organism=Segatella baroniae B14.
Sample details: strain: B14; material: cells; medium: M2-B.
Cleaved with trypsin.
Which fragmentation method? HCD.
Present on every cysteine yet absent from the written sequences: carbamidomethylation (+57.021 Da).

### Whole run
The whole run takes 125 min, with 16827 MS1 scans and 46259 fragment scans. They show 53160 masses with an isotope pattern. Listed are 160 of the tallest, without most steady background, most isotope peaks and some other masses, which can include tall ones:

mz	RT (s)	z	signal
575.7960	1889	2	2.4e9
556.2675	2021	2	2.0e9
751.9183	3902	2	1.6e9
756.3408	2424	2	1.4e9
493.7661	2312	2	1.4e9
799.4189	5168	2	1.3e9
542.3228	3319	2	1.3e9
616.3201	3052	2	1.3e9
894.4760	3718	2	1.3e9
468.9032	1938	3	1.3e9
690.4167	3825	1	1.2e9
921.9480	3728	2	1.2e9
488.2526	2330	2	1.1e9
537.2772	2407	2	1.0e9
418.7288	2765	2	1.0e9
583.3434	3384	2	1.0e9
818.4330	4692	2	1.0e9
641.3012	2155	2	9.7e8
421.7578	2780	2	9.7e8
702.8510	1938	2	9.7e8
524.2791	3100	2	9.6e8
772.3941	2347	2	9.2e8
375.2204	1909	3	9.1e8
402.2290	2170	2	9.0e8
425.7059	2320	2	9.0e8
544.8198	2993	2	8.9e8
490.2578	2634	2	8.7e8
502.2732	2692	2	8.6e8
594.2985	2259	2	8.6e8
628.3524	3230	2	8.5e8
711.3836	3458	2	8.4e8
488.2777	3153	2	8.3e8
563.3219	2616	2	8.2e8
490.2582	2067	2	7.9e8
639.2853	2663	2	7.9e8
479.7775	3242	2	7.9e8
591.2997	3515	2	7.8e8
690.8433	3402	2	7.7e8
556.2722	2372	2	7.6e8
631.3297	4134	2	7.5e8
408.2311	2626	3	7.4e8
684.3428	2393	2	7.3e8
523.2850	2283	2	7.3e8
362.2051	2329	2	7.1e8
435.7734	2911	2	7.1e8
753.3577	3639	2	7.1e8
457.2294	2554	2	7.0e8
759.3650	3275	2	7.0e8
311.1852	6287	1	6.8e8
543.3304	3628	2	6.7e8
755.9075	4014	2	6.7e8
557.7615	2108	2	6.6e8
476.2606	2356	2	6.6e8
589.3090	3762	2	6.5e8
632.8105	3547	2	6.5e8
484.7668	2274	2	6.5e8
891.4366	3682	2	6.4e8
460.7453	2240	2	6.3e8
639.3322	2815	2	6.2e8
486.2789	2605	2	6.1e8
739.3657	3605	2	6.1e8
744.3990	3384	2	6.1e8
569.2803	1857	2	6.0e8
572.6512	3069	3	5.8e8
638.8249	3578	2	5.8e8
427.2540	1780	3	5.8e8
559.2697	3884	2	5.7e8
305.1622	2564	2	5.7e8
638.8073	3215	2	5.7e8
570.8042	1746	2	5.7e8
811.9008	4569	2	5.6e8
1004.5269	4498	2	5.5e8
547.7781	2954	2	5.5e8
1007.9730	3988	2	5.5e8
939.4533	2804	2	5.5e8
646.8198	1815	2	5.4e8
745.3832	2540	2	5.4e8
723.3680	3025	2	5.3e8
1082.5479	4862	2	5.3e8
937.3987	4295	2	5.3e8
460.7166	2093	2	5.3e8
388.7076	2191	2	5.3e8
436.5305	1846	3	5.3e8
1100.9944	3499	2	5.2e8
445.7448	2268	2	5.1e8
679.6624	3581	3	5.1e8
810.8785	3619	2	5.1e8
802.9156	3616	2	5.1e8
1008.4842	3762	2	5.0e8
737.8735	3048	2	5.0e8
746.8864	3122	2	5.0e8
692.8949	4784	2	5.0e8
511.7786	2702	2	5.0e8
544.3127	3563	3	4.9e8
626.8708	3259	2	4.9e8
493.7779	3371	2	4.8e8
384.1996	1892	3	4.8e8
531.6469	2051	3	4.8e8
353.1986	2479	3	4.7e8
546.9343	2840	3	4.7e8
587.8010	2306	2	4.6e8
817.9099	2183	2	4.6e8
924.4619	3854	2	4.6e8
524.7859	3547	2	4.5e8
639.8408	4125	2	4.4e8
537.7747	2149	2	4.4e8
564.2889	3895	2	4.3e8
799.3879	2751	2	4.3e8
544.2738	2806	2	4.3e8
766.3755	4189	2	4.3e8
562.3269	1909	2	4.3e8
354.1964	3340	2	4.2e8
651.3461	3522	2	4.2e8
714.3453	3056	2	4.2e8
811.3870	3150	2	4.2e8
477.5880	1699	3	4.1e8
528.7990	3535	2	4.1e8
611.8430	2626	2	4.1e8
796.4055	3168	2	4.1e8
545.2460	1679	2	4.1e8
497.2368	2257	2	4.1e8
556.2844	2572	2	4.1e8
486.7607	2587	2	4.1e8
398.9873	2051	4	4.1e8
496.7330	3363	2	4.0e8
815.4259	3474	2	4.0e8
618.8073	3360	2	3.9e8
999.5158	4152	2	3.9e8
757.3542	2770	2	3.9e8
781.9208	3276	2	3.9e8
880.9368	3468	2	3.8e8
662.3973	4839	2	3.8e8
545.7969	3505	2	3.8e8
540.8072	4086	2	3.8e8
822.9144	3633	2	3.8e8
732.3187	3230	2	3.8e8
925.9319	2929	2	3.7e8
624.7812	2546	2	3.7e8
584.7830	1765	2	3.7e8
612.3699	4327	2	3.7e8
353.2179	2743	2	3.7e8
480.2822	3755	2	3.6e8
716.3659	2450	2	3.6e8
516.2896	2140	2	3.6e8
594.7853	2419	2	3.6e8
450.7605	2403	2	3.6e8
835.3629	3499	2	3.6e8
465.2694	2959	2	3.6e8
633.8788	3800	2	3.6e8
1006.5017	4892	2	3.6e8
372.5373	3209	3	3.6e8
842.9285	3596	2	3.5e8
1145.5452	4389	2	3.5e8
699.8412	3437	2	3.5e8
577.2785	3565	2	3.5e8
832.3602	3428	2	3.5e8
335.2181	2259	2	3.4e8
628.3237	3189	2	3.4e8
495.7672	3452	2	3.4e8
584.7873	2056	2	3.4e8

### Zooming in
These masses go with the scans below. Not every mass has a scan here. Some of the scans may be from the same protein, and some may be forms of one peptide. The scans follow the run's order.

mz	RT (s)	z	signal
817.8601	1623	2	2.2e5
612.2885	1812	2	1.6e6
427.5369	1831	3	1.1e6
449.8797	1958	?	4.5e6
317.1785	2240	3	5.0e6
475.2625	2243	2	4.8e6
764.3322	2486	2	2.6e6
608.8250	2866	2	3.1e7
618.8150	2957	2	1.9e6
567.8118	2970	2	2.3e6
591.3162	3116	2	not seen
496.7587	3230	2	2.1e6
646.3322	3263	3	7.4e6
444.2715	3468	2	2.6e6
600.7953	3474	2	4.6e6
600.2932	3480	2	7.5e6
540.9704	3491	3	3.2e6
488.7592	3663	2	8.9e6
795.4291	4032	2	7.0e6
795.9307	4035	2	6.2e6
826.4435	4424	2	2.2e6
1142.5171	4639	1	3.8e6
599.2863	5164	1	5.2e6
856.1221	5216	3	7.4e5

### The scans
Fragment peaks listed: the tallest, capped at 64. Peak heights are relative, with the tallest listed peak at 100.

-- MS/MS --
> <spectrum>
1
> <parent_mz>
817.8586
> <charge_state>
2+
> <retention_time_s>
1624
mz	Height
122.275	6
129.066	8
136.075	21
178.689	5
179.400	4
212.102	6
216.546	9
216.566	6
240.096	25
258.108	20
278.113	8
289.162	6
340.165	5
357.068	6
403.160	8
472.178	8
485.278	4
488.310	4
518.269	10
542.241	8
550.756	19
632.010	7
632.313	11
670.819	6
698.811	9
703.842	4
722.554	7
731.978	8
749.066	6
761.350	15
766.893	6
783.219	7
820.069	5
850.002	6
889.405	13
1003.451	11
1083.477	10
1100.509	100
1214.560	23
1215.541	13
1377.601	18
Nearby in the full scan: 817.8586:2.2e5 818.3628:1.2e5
Best match: EQYNPNQENTQNR
Assignment confidence: confident
Source protein: ATP-dependent RNA helicase, DEAD/DEAH box family (PBR_2092, D8DY56, Segatella baroniae)
Assigned peaks: Y immonium (136.075); internal-NP (212.102); b2-H2O (240.096); b2 (258.108); internal-YN (278.113); y2 (289.162); b3-H2O (403.160); y4 (518.269); y9-NH3++ (542.241); y9++ (550.756); y5 (632.313); y6 (761.350); y7 (889.405); y8 (1003.451); y9-NH3 (1083.477); y9 (1100.509); y10 (1214.560); y11 (1377.601)

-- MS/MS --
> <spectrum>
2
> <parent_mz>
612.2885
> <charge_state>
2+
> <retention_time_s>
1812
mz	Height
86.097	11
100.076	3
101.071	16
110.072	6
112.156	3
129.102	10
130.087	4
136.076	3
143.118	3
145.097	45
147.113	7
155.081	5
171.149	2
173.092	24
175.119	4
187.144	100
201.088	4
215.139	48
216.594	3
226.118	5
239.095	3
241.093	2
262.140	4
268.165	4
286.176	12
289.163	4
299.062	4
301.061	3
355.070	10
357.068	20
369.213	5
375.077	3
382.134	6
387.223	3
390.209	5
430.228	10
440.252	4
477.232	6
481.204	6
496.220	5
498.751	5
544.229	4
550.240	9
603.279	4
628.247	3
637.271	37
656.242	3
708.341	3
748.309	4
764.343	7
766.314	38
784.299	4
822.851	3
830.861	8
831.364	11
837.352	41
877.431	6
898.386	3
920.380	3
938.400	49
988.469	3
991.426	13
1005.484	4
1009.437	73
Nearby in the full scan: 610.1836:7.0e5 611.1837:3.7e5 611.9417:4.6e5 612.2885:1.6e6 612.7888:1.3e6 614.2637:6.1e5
Best match: TLATAESCTGGR
Assignment confidence: confident
Source protein: Competence/damage-inducible protein CinA domain protein (cinA, D8DXX1, Segatella baroniae)
Assigned peaks: L/I immonium (86.097); internal-AT-CO (145.097); internal-AT-H2O (155.081); internal-AT (173.092); y1 (175.119); a2 (187.144); internal-AE (201.088); b2 (215.139); b3-H2O (268.165); b3 (286.176); y3 (289.163); b4-H2O (369.213); b4 (387.223); y4 (390.209); b5-H2O (440.252); y10-H2O++ (496.220); y5 (550.240); p-H2O++ (603.279); y6 (637.271); y7-H2O (748.309); y7 (766.314); y8 (837.352); y9 (938.400); y10-H2O (991.426); y10 (1009.437)

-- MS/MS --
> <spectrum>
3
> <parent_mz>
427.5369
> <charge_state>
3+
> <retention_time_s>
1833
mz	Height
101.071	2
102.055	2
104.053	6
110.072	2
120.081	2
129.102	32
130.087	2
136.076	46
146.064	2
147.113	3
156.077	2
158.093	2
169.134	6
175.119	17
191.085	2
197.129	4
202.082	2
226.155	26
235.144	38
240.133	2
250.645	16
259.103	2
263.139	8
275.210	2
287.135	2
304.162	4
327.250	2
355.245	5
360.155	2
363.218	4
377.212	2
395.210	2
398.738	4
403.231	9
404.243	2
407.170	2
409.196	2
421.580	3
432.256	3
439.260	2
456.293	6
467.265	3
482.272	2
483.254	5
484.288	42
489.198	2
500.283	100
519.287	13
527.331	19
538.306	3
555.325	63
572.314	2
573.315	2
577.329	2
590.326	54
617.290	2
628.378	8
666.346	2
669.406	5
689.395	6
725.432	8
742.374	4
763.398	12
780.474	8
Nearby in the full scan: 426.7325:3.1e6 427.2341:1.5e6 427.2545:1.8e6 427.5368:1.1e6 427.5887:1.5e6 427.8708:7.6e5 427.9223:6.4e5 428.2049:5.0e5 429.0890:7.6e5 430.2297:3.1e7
Best match: MSNGQPFDEKK
Assignment confidence: fairly confident
Source protein: 5-nucleotidase family protein (cpdB, D8DWR8, Segatella baroniae)
Assigned peaks: Q immonium (101.071); E immonium (102.055); M immonium (104.053); F immonium (120.081); y1-H2O (129.102); y1-NH3 (130.087); y1 (147.113); a2 (191.085); y2 (275.210); y3 (404.243); y4 (519.287); y5 (666.346); y6 (763.398)
Apparently also in the isolation window: RVVEAPKPVER, 3+, precursor 427.25. Ions: y1 (175.119); y2 (304.162); b3 (355.245); y3 (403.231); b4 (484.288); y4 (500.283); b5 (555.325); y5 (628.378); y6 (725.432); b7 (780.474)

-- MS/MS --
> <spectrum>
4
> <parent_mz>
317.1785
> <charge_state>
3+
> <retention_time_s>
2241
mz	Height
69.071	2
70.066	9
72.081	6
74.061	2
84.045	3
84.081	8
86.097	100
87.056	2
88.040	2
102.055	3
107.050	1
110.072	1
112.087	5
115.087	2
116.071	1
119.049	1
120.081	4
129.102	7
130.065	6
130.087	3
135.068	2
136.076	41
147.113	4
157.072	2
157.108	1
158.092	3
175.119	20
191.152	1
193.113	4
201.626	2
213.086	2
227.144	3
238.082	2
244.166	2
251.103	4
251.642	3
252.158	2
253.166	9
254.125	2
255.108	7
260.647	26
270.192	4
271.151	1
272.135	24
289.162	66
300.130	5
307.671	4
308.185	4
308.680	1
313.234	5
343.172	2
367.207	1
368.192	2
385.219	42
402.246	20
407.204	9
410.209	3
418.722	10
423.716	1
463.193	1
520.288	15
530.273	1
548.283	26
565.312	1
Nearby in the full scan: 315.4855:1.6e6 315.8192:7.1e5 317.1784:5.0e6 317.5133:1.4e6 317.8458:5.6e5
Best match: LRDYLNR
Assignment confidence: confident
Source protein: Na/Pi-cotransporter II-like protein (PBR_2447, D8DVG9, Segatella baroniae)
Assigned peaks: L/I immonium (86.097); N immonium (87.056); D immonium (88.040); R-NH3 immonium (112.087); Y immonium (136.076); y1-H2O (157.108); y1-NH3 (158.092); y1 (175.119); b3++ (193.113); y3++ (201.626); b2-NH3 (253.166); b2 (270.192); y2-H2O (271.151); y2-NH3 (272.135); y2 (289.162); b3-H2O (367.207); b3-NH3 (368.192); b3 (385.219); y3 (402.246); y6-NH3++ (410.209); y6++ (418.722); a4 (520.288); b4-H2O (530.273); b4 (548.283); y4 (565.312)

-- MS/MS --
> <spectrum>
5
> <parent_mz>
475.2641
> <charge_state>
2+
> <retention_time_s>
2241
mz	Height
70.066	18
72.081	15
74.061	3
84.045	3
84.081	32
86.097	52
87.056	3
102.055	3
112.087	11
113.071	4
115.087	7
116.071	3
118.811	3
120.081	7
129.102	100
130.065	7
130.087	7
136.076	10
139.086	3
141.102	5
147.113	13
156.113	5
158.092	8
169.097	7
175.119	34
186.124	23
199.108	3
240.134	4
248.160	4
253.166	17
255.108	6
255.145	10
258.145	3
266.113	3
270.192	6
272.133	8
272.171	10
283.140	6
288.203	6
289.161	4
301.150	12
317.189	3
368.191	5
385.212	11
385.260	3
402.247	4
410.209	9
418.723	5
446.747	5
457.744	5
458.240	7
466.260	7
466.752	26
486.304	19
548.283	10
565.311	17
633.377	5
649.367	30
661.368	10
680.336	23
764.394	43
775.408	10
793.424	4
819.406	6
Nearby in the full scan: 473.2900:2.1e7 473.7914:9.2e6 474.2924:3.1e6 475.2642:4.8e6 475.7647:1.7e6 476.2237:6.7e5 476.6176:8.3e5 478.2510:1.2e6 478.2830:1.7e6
The same neutral mass as scan 4, in a different charge state and at about the same time. Recurring here: scan 4's b2, b4, y1, y2, y3, y4 and y6++.
Best match: LRDYLNR
Assignment confidence: confident
Source protein: Na/Pi-cotransporter II-like protein (PBR_2447, D8DVG9, Segatella baroniae)
Assigned peaks: L/I immonium (86.097); N immonium (87.056); R-NH3 immonium (112.087); Y immonium (136.076); y1-NH3 (158.092); y1 (175.119); b2-NH3 (253.166); b2 (270.192); y2-NH3 (272.133); y2 (289.161); b3-NH3 (368.191); y3 (402.247); y6-NH3++ (410.209); y6++ (418.723); p-H2O++ (466.260); p-NH3++ (466.752); b4 (548.283); y4 (565.311); a5 (633.377); b5 (661.368); y5 (680.336); b6 (775.408); y6-NH3 (819.406)

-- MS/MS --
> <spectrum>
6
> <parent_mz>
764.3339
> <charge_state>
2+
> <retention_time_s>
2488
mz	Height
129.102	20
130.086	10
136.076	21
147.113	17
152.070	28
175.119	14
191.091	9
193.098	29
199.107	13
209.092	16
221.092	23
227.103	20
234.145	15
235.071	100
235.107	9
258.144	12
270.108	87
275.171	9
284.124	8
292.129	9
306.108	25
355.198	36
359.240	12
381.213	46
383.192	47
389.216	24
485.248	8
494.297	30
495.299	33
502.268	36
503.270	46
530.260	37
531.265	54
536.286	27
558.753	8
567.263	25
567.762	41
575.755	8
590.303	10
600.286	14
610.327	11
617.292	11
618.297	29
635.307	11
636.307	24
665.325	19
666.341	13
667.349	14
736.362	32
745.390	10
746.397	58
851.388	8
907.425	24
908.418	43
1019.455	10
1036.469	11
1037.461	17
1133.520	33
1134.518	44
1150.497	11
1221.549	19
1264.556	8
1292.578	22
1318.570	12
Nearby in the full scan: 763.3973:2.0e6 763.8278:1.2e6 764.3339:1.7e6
Best match: not identified

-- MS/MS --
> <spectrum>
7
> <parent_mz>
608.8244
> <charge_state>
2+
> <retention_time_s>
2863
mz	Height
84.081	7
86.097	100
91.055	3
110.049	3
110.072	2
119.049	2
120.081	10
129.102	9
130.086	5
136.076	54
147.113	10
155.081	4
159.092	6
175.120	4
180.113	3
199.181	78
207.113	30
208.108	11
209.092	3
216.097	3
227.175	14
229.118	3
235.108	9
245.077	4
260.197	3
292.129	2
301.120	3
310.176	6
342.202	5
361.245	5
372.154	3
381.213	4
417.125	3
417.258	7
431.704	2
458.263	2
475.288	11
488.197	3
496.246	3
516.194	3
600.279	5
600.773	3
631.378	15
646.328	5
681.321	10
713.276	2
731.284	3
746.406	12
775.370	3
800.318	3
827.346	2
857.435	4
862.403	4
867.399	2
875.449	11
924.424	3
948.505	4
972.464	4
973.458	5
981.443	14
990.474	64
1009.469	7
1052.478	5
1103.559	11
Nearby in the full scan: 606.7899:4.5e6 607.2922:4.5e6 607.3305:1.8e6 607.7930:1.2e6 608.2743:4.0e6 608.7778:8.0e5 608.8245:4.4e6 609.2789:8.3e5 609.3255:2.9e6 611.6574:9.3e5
Best match: IIDEDGVNTLK
Assignment confidence: confident
Source protein: Na/Pi-cotransporter II-like protein (PBR_2447, D8DVG9, Segatella baroniae)
Assigned peaks: K-NH3 immonium (84.081); L/I immonium (86.097); y1-H2O (129.102); y1-NH3 (130.086); y1 (147.113); a2 (199.181); internal-NT (216.097); b2 (227.175); internal-ID (229.118); internal-DE (245.077); y2 (260.197); b3 (342.202); y3 (361.245); internal-DEDG (417.125); y4-NH3 (458.263); y4 (475.288); y6 (631.378); y7 (746.406); y8-H2O (857.435); y8 (875.449); y9-H2O (972.464); y9 (990.474); y10 (1103.559)

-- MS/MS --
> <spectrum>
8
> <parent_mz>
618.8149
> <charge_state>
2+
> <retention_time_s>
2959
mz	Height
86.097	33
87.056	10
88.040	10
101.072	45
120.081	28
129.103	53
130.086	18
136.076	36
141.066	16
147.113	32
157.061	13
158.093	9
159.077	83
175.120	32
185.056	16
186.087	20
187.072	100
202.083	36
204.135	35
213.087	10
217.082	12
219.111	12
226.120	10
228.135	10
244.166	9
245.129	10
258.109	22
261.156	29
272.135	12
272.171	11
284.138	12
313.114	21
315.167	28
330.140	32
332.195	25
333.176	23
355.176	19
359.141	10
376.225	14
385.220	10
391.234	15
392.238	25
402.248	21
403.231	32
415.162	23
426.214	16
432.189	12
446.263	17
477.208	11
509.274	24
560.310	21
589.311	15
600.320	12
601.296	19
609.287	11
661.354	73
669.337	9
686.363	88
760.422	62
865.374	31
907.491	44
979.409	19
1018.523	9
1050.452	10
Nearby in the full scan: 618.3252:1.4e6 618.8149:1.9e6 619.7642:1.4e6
Best match: SNQFVTNIEGK
Assignment confidence: confident
Source protein: 5-nucleotidase family protein (cpdB, D8DWR8, Segatella baroniae)
Assigned peaks: L/I immonium (86.097); N immonium (87.056); Q immonium (101.072); F immonium (120.081); y1-H2O (129.103); y1-NH3 (130.086); y1 (147.113); b2-NH3 (185.056); b2 (202.083); y2 (204.135); b3-NH3 (313.114); y3-H2O (315.167); b3 (330.140); y3 (333.176); y4 (446.263); b4 (477.208); y9-H2O++ (509.274); y5 (560.310); y6 (661.354); y7 (760.422); y8 (907.491); y9-NH3 (1018.523)

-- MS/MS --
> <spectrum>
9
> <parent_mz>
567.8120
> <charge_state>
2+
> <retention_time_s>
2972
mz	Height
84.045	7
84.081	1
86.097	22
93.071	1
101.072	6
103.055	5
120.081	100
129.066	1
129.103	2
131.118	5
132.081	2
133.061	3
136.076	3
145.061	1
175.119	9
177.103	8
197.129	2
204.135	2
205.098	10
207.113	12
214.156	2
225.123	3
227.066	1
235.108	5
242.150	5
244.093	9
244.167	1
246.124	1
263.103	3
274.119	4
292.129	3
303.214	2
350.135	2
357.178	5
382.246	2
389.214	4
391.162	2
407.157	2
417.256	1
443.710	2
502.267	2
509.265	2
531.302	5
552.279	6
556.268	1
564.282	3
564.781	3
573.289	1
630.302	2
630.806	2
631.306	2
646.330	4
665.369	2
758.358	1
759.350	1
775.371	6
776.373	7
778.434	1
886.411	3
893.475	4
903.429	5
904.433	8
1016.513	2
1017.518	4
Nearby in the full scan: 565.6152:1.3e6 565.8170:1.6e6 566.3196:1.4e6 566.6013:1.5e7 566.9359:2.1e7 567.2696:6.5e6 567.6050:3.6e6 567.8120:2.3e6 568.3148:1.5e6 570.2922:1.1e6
Best match: IQDLIYGQGK
Assignment confidence: confident
Source protein: Competence/damage-inducible protein CinA domain protein (cinA, D8DXX1, Segatella baroniae)
Assigned peaks: Q-NH3 immonium (84.045); K-NH3 immonium (84.081); L/I immonium (86.097); Q immonium (101.072); y1-H2O (129.103); Y immonium (136.076); y2 (204.135); a2 (214.156); b2-NH3 (225.123); b2 (242.150); b3 (357.178); y4 (389.214); y9-H2O++ (502.267); y5 (552.279); y6 (665.369); y8 (893.475)
Apparently also in the isolation window: FGSFDQLQEDNNKR, 3+, precursor 566.60. Ions: y1 (175.119); b2 (205.098); b3 (292.129); y2 (303.214); y3 (417.256); y4 (531.302); y5 (646.330); y6 (775.371); y7 (903.429); y8 (1016.513)

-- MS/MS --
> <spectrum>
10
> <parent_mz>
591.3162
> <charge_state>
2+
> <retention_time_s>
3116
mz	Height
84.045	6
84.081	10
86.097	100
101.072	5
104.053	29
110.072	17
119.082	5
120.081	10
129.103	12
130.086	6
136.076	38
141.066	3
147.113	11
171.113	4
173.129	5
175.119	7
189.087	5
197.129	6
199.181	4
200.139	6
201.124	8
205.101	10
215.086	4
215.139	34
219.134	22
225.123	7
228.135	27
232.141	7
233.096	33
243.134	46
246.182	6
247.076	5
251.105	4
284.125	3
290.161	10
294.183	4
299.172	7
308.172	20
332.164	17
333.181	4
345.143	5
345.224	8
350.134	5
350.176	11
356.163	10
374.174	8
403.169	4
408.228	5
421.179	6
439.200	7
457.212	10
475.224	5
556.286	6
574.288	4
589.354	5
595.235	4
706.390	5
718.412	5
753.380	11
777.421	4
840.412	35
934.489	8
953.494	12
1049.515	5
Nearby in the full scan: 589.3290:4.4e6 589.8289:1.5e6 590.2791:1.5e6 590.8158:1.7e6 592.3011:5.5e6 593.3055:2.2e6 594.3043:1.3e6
Best match: GGIISYTNEVK with an M+1 precursor
Assignment confidence: confident
Source protein: Competence/damage-inducible protein CinA domain protein (cinA, D8DXX1, Segatella baroniae)
Assigned peaks: E-H2O immonium (84.045); K-NH3 immonium (84.081); L/I immonium (86.097); y1-H2O (129.103); y1-NH3 (130.086); Y immonium (136.076); y1 (147.113); a3 (200.139); b3 (228.135); y2 (246.182); internal-TNE (345.143); y6 (753.380); y7 (840.412); y8 (953.494)

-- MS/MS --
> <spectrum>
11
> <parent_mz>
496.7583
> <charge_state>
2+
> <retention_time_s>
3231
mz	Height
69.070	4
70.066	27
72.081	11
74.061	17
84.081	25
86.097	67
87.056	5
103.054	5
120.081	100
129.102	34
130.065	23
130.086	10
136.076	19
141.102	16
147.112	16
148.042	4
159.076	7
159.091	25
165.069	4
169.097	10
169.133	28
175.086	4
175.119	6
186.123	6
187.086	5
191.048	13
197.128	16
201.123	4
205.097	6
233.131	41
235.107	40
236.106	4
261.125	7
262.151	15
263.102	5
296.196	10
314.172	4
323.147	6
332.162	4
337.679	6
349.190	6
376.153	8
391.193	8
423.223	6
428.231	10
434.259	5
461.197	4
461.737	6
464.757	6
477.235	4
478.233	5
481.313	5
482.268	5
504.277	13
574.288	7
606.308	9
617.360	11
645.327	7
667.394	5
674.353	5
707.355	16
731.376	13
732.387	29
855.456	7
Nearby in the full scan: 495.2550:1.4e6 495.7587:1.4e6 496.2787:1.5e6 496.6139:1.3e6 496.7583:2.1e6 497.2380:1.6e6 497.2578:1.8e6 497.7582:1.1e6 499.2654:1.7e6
Best match: M(ox)IDILESR
Assignment confidence: confident
Source protein: Na/Pi-cotransporter II-like protein (PBR_2447, D8DVG9, Segatella baroniae)
Assigned peaks: L/I immonium (86.097); y1 (175.119); b2-CH4SO (197.128); a2 (233.131); b2 (261.125); y2 (262.151); b3 (376.153); y3 (391.193); p-CH4SO++ (464.757); y4 (504.277); y5 (617.360); y6 (732.387)
Apparently also in the isolation window: GKPVVWITGDSTVK, 3+, precursor 496.28. Ions: y1 (147.112); b2 (186.123); y4 (434.259); b5 (481.313); y6 (606.308); b6 (667.394); y7 (707.355)

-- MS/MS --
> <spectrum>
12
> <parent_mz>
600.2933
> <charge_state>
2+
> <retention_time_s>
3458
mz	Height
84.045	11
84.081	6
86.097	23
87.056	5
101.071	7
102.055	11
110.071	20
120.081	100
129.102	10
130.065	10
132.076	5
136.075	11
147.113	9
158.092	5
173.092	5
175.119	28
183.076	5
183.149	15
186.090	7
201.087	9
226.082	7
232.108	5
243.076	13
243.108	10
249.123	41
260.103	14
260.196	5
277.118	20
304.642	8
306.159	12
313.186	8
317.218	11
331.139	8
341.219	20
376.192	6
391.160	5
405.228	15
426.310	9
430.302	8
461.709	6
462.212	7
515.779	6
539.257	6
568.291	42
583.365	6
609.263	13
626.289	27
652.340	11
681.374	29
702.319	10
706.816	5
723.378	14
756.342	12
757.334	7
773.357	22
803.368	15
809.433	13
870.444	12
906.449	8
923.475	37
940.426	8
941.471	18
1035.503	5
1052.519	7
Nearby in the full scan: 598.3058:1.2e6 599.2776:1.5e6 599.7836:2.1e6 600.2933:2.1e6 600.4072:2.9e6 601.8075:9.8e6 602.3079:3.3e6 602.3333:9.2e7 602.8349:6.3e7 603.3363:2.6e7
Best match: FENQLYVMR
Assignment confidence: fairly confident
Source protein: 5-nucleotidase family protein (cpdB, D8DWR8, Segatella baroniae)
Assigned peaks: E-H2O immonium (84.045); L/I immonium (86.097); N immonium (87.056); Q immonium (101.071); E immonium (102.055); F immonium (120.081); Y immonium (136.075); y1-NH3 (158.092); y1 (175.119); internal-NQ (243.108); a2 (249.123); b2 (277.118); y2 (306.159); b3 (391.160); y3 (405.228); y4 (568.291); y5 (681.374); y6 (809.433); y7-NH3 (906.449); y7 (923.475); y8 (1052.519)

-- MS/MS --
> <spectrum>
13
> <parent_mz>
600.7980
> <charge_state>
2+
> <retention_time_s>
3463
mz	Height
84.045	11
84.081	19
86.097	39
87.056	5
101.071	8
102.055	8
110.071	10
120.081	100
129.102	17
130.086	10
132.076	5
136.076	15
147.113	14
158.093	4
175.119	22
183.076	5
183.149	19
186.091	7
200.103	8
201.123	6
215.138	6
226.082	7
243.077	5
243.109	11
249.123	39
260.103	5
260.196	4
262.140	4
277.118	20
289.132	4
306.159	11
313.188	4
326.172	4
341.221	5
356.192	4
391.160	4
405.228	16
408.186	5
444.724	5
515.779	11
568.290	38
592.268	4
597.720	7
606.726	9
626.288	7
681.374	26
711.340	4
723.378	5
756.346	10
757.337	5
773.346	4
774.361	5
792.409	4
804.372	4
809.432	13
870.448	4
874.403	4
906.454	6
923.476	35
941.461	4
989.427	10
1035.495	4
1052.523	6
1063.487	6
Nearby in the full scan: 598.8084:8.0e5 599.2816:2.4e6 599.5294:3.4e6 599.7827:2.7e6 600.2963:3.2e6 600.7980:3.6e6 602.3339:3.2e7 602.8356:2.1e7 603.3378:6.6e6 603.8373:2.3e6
Best match: FENQLYVMR with an M+1 precursor
Assignment confidence: confident
Source protein: 5-nucleotidase family protein (cpdB, D8DWR8, Segatella baroniae)
Assigned peaks: E-H2O immonium (84.045); L/I immonium (86.097); N immonium (87.056); Q immonium (101.071); E immonium (102.055); F immonium (120.081); Y immonium (136.076); y1-NH3 (158.093); y1 (175.119); internal-NQ (243.109); a2 (249.123); b2 (277.118); y2-NH3 (289.132); y2 (306.159); internal-NQL (356.192); b3 (391.160); y3 (405.228); y4 (568.290); y5 (681.374); y6-NH3 (792.409); y6 (809.432); y7-NH3 (906.454); y7 (923.476); y8-NH3 (1035.495); y8 (1052.523)

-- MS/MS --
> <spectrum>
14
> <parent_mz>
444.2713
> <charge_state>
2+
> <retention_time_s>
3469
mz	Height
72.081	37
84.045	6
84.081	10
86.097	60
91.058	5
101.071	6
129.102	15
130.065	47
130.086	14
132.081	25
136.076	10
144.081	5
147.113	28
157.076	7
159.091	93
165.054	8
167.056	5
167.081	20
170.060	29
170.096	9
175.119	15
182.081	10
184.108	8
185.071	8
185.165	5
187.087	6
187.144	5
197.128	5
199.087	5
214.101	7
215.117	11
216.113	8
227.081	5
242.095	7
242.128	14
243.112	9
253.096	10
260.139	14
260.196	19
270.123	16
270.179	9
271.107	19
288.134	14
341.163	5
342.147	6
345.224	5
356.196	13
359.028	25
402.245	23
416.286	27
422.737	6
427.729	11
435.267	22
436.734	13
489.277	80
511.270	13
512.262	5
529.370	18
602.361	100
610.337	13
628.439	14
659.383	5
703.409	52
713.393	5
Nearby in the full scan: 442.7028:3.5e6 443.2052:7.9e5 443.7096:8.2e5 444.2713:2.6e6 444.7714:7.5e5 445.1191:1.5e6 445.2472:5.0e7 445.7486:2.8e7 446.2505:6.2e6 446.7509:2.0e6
Best match: QMVLGVIK
Assignment confidence: confident
Source protein: Competence/damage-inducible protein CinA domain protein (cinA, D8DXX1, Segatella baroniae)
Assigned peaks: V immonium (72.081); Q-NH3 immonium (84.045); K-NH3 immonium (84.081); L/I immonium (86.097); a1 (101.071); y1-H2O (129.102); y1-NH3 (130.086); y1 (147.113); b2-H2O (242.095); y2 (260.196); internal-VLG (270.179); b3-H2O (341.163); b3-NH3 (342.147); y4 (416.286); p-H2O++ (435.267); b5-H2O (511.270); y5 (529.370); b6-H2O (610.337); y6 (628.439)
Apparently also in the isolation window: WTLSGGLR, 2+, precursor 445.25. Ions: y1 (175.119); b2 (288.134); y3 (345.224); y4 (402.245); y5 (489.277); y6 (602.361); y7 (703.409)

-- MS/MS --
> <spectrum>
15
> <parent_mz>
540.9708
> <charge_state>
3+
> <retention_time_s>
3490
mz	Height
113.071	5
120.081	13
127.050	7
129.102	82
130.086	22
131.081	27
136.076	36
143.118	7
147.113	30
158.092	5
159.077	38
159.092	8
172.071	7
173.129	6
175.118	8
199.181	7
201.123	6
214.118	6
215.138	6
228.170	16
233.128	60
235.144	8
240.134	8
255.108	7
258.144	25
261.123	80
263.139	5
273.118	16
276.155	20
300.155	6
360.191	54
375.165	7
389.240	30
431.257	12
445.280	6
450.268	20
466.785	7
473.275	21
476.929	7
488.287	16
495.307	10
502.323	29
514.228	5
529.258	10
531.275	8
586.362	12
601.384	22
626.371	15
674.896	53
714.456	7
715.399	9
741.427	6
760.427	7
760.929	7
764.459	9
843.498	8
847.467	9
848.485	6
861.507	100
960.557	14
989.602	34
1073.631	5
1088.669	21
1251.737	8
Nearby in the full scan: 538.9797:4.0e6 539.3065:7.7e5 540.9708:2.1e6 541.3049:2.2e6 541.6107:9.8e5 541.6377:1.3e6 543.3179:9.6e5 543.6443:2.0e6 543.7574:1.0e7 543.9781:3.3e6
Best match: TGNPYVKPYVILEK
Assignment confidence: confident
Source protein: 5-nucleotidase family protein (cpdB, D8DWR8, Segatella baroniae)
Assigned peaks: y1-H2O (129.102); y1-NH3 (130.086); a2 (131.081); Y immonium (136.076); y1 (147.113); b2 (159.077); internal-GN (172.071); internal-VK (228.170); internal-PY-CO (233.128); internal-YV-CO (235.144); b3-H2O (255.108); y2-H2O (258.144); internal-PY (261.123); internal-YV (263.139); b3 (273.118); y2 (276.155); internal-PYV (360.191); internal-NPY (375.165); y3 (389.240); y7++ (431.257); y11+++ (450.268); internal-PYVI (473.275); internal-PYVK (488.287); y8++ (495.307); y4 (502.323); internal-PYVIL (586.362); y10++ (626.371); y11++ (674.896); internal-PYVILE (715.399); y13++ (760.427); y13++ 13C (760.929); y6 (764.459); y7-H2O (843.498); y7 (861.507); y8 (989.602); y9 (1088.669); y10 (1251.737)

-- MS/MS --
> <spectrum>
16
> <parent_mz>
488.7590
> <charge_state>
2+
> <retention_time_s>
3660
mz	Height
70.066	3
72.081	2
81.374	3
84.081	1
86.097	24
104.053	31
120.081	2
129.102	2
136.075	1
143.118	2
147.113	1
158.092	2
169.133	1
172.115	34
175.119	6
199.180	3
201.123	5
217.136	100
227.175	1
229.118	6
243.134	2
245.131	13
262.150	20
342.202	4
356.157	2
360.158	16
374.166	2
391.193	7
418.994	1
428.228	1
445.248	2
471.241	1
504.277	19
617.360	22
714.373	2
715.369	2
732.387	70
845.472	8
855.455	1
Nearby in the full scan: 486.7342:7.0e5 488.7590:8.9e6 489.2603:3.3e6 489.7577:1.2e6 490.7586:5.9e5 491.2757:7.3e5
Relative to scan 11, the neutral mass is about 16.00 Da lighter. Shared peaks include that scan's y1, y2, y3, y4, y5 and y6. Moved by the same mass: scan 11's b2 to 245.131, b3 to 360.158.
Best match: MIDILESR
Assignment confidence: confident
Source protein: Na/Pi-cotransporter II-like protein (PBR_2447, D8DVG9, Segatella baroniae)
Assigned peaks: L/I immonium (86.097); M immonium (104.053); y1-NH3 (158.092); y1 (175.119); internal-IL-CO (199.180); internal-ID-CO (201.123); a2 (217.136); internal-IL (227.175); internal-ID (229.118); internal-LE (243.134); b2 (245.131); y2 (262.150); internal-IDI (342.202); b3 (360.158); y3-NH3 (374.166); y3 (391.193); internal-DILE (471.241); y4 (504.277); y5 (617.360); y6-H2O (714.373); b6 (715.369); y6 (732.387); y7 (845.472)

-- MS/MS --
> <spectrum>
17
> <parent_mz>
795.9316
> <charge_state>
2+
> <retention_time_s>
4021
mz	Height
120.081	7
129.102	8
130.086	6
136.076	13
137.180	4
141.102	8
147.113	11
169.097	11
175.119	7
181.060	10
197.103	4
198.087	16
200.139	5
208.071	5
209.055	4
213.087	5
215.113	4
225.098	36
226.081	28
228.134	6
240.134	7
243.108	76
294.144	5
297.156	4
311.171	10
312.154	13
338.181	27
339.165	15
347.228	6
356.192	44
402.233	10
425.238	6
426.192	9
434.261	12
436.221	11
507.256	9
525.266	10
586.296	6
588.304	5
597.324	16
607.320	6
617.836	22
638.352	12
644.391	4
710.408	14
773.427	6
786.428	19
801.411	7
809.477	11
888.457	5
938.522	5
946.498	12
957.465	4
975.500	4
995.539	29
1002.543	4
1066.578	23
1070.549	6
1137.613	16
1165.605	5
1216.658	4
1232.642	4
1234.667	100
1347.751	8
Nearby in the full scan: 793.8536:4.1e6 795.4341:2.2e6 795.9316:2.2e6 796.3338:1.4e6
Best match: QNLPAAGEVLYSSIK with an M+1 precursor
Assignment confidence: confident
Source protein: Na/Pi-cotransporter II-like protein (PBR_2447, D8DVG9, Segatella baroniae)
Assigned peaks: y1-H2O (129.102); y1-NH3 (130.086); Y immonium (136.076); internal-PA-CO (141.102); y1 (147.113); internal-PA (169.097); internal-NL-CO (200.139); a2 (215.113); b2-H2O (225.098); b2-NH3 (226.081); internal-NL (228.134); internal-PAA (240.134); b2 (243.108); internal-PAAG (297.156); b3-H2O (338.181); b3-NH3 (339.165); y3 (347.228); b3 (356.192); y4 (434.261); b4-NH3 (436.221); b5-NH3 (507.256); internal-PAAGEV (525.266); y5 (597.324); y12++ (617.836); y6 (710.408); p-H2O++ (786.428); y7 (809.477); y8 (938.522); y9 (995.539); y10 (1066.578); y11 (1137.613); y12-H2O (1216.658); y12 (1234.667); y13 (1347.751)

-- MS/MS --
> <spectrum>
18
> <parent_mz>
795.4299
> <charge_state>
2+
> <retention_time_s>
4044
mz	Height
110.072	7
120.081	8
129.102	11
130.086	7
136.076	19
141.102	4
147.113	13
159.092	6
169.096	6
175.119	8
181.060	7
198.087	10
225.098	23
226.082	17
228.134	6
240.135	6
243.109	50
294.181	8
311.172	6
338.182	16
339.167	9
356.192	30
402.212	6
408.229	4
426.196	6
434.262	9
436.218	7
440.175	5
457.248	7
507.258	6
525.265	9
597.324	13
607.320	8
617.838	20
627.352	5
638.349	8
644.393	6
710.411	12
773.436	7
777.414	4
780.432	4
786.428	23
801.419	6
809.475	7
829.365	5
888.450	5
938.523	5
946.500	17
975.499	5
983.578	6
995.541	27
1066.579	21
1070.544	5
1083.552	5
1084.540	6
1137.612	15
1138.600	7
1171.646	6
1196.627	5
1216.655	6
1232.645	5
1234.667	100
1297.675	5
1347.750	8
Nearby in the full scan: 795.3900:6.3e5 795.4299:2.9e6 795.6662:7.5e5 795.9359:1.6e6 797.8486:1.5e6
Best match: QNLPAAGEVLYSSIK
Assignment confidence: confident
Source protein: Na/Pi-cotransporter II-like protein (PBR_2447, D8DVG9, Segatella baroniae)
Assigned peaks: y1-H2O (129.102); y1-NH3 (130.086); Y immonium (136.076); internal-PA-CO (141.102); y1 (147.113); internal-PA (169.096); b2-H2O (225.098); b2-NH3 (226.082); internal-NL (228.134); internal-PAA (240.135); b2 (243.109); b3-H2O (338.182); b3-NH3 (339.167); b3 (356.192); internal-PAAGE (426.196); y4 (434.262); b4-NH3 (436.218); b5-NH3 (507.258); internal-PAAGEV (525.265); y5 (597.324); y12++ (617.838); y6 (710.411); p-H2O++ (786.428); y7 (809.475); y8 (938.523); y9 (995.541); y10 (1066.579); y11 (1137.612); y12-H2O (1216.655); y12 (1234.667); y13 (1347.750)

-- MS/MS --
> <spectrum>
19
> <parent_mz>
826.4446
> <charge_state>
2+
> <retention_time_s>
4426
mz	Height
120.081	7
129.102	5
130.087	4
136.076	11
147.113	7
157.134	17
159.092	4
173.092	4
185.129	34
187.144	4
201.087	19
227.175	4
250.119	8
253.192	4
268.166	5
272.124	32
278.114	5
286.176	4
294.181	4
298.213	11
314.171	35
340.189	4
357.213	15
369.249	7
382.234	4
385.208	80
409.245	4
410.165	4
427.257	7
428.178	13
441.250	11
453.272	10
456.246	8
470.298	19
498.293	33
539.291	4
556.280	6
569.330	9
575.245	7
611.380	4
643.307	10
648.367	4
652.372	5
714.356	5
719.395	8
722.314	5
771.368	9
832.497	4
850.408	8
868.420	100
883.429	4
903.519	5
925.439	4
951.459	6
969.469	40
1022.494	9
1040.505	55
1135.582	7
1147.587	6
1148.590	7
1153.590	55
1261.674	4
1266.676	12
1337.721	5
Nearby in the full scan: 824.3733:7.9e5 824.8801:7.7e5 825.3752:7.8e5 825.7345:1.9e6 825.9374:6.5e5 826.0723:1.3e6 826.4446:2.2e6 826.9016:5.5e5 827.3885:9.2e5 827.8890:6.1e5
Best match: IAEAIIATPGASDFFK with an M+1 precursor
Assignment confidence: confident
Source protein: Competence/damage-inducible protein CinA domain protein (cinA, D8DXX1, Segatella baroniae)
Assigned peaks: F immonium (120.081); y1-H2O (129.102); y1-NH3 (130.087); y1 (147.113); a2 (157.134); internal-AT (173.092); b2 (185.129); internal-AE (201.087); internal-II (227.175); internal-AEA (272.124); a3 (286.176); y2 (294.181); internal-AII (298.213); b3 (314.171); a4 (357.213); internal-AIIA (369.249); b4 (385.208); internal-EAII (427.257); internal-PGASD (428.178); y3 (441.250); a5 (470.298); b5 (498.293); y4 (556.280); internal-PGASDF (575.245); b6 (611.380); y5 (643.307); y7 (771.368); y8-H2O (850.408); y8 (868.420); y9-H2O (951.459); y9 (969.469); y10-H2O (1022.494); y10 (1040.505); y11-H2O (1135.582); y11 (1153.590); y12 (1266.676); y13 (1337.721)

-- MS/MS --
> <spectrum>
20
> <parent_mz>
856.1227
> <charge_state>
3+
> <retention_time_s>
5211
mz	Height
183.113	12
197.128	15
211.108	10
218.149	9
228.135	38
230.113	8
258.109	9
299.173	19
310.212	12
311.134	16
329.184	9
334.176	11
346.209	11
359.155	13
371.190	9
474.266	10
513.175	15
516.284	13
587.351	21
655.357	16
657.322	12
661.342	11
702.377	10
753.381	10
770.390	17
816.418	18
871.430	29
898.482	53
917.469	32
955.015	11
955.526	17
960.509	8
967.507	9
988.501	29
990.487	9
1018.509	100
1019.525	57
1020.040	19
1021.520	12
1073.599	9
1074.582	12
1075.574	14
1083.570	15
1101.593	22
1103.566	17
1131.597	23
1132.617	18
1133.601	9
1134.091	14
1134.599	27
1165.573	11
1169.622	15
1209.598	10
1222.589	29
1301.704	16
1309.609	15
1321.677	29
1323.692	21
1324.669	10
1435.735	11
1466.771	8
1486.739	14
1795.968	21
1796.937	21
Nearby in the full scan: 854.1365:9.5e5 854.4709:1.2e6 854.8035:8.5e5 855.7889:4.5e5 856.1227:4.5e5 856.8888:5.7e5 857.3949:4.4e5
Best match: unknown

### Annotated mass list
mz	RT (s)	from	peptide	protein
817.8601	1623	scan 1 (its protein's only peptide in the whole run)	EQYNPNQENTQNR	ATP-dependent RNA helicase, DEAD/DEAH box family (D8DY56) (rests on one peptide)
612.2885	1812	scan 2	TLATAESCTGGR	cinA
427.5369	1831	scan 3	MSNGQPFDEKK	cpdB
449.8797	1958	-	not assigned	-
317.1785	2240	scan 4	LRDYLNR	Na/Pi-cotransporter II-like protein (D8DVG9)
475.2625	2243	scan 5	LRDYLNR	Na/Pi-cotransporter II-like protein (D8DVG9)
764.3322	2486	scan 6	not assigned	-
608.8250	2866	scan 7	IIDEDGVNTLK	Na/Pi-cotransporter II-like protein (D8DVG9)
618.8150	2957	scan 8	SNQFVTNIEGK	cpdB
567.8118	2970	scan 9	IQDLIYGQGK	cinA
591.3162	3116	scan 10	GGIISYTNEVK with an M+1 precursor	cinA
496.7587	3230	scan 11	M(ox)IDILESR	Na/Pi-cotransporter II-like protein (D8DVG9)
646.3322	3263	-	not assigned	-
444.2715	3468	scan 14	QMVLGVIK	cinA
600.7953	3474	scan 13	FENQLYVMR with an M+1 precursor	cpdB
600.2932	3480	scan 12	FENQLYVMR	cpdB
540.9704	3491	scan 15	TGNPYVKPYVILEK	cpdB
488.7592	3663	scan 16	MIDILESR	Na/Pi-cotransporter II-like protein (D8DVG9)
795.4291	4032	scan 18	QNLPAAGEVLYSSIK	Na/Pi-cotransporter II-like protein (D8DVG9)
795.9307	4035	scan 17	QNLPAAGEVLYSSIK with an M+1 precursor	Na/Pi-cotransporter II-like protein (D8DVG9)
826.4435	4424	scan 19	IAEAIIATPGASDFFK with an M+1 precursor	cinA
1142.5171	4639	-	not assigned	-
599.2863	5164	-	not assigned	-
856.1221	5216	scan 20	not assigned	-

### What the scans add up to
- Scans 2, 9, 10, 14 and 19: 5 peptides of Competence/damage-inducible protein CinA domain protein (cinA, D8DXX1, Segatella baroniae). These scans cover residues 12-60 and 84-91 of its 166 residues.
- Scans 3, 8, 12, 13 and 15: 4 peptides of 5-nucleotidase family protein (cpdB, D8DWR8, Segatella baroniae). These scans cover residues 148-161, 257-267, 406-414 and 490-500 of its 588 residues.
- Scans 4, 5, 7, 11, 16, 17 and 18: 4 peptides of Na/Pi-cotransporter II-like protein (PBR_2447, D8DVG9, Segatella baroniae). These scans cover residues 12-34, 65-75 and 91-97 of its 101 residues.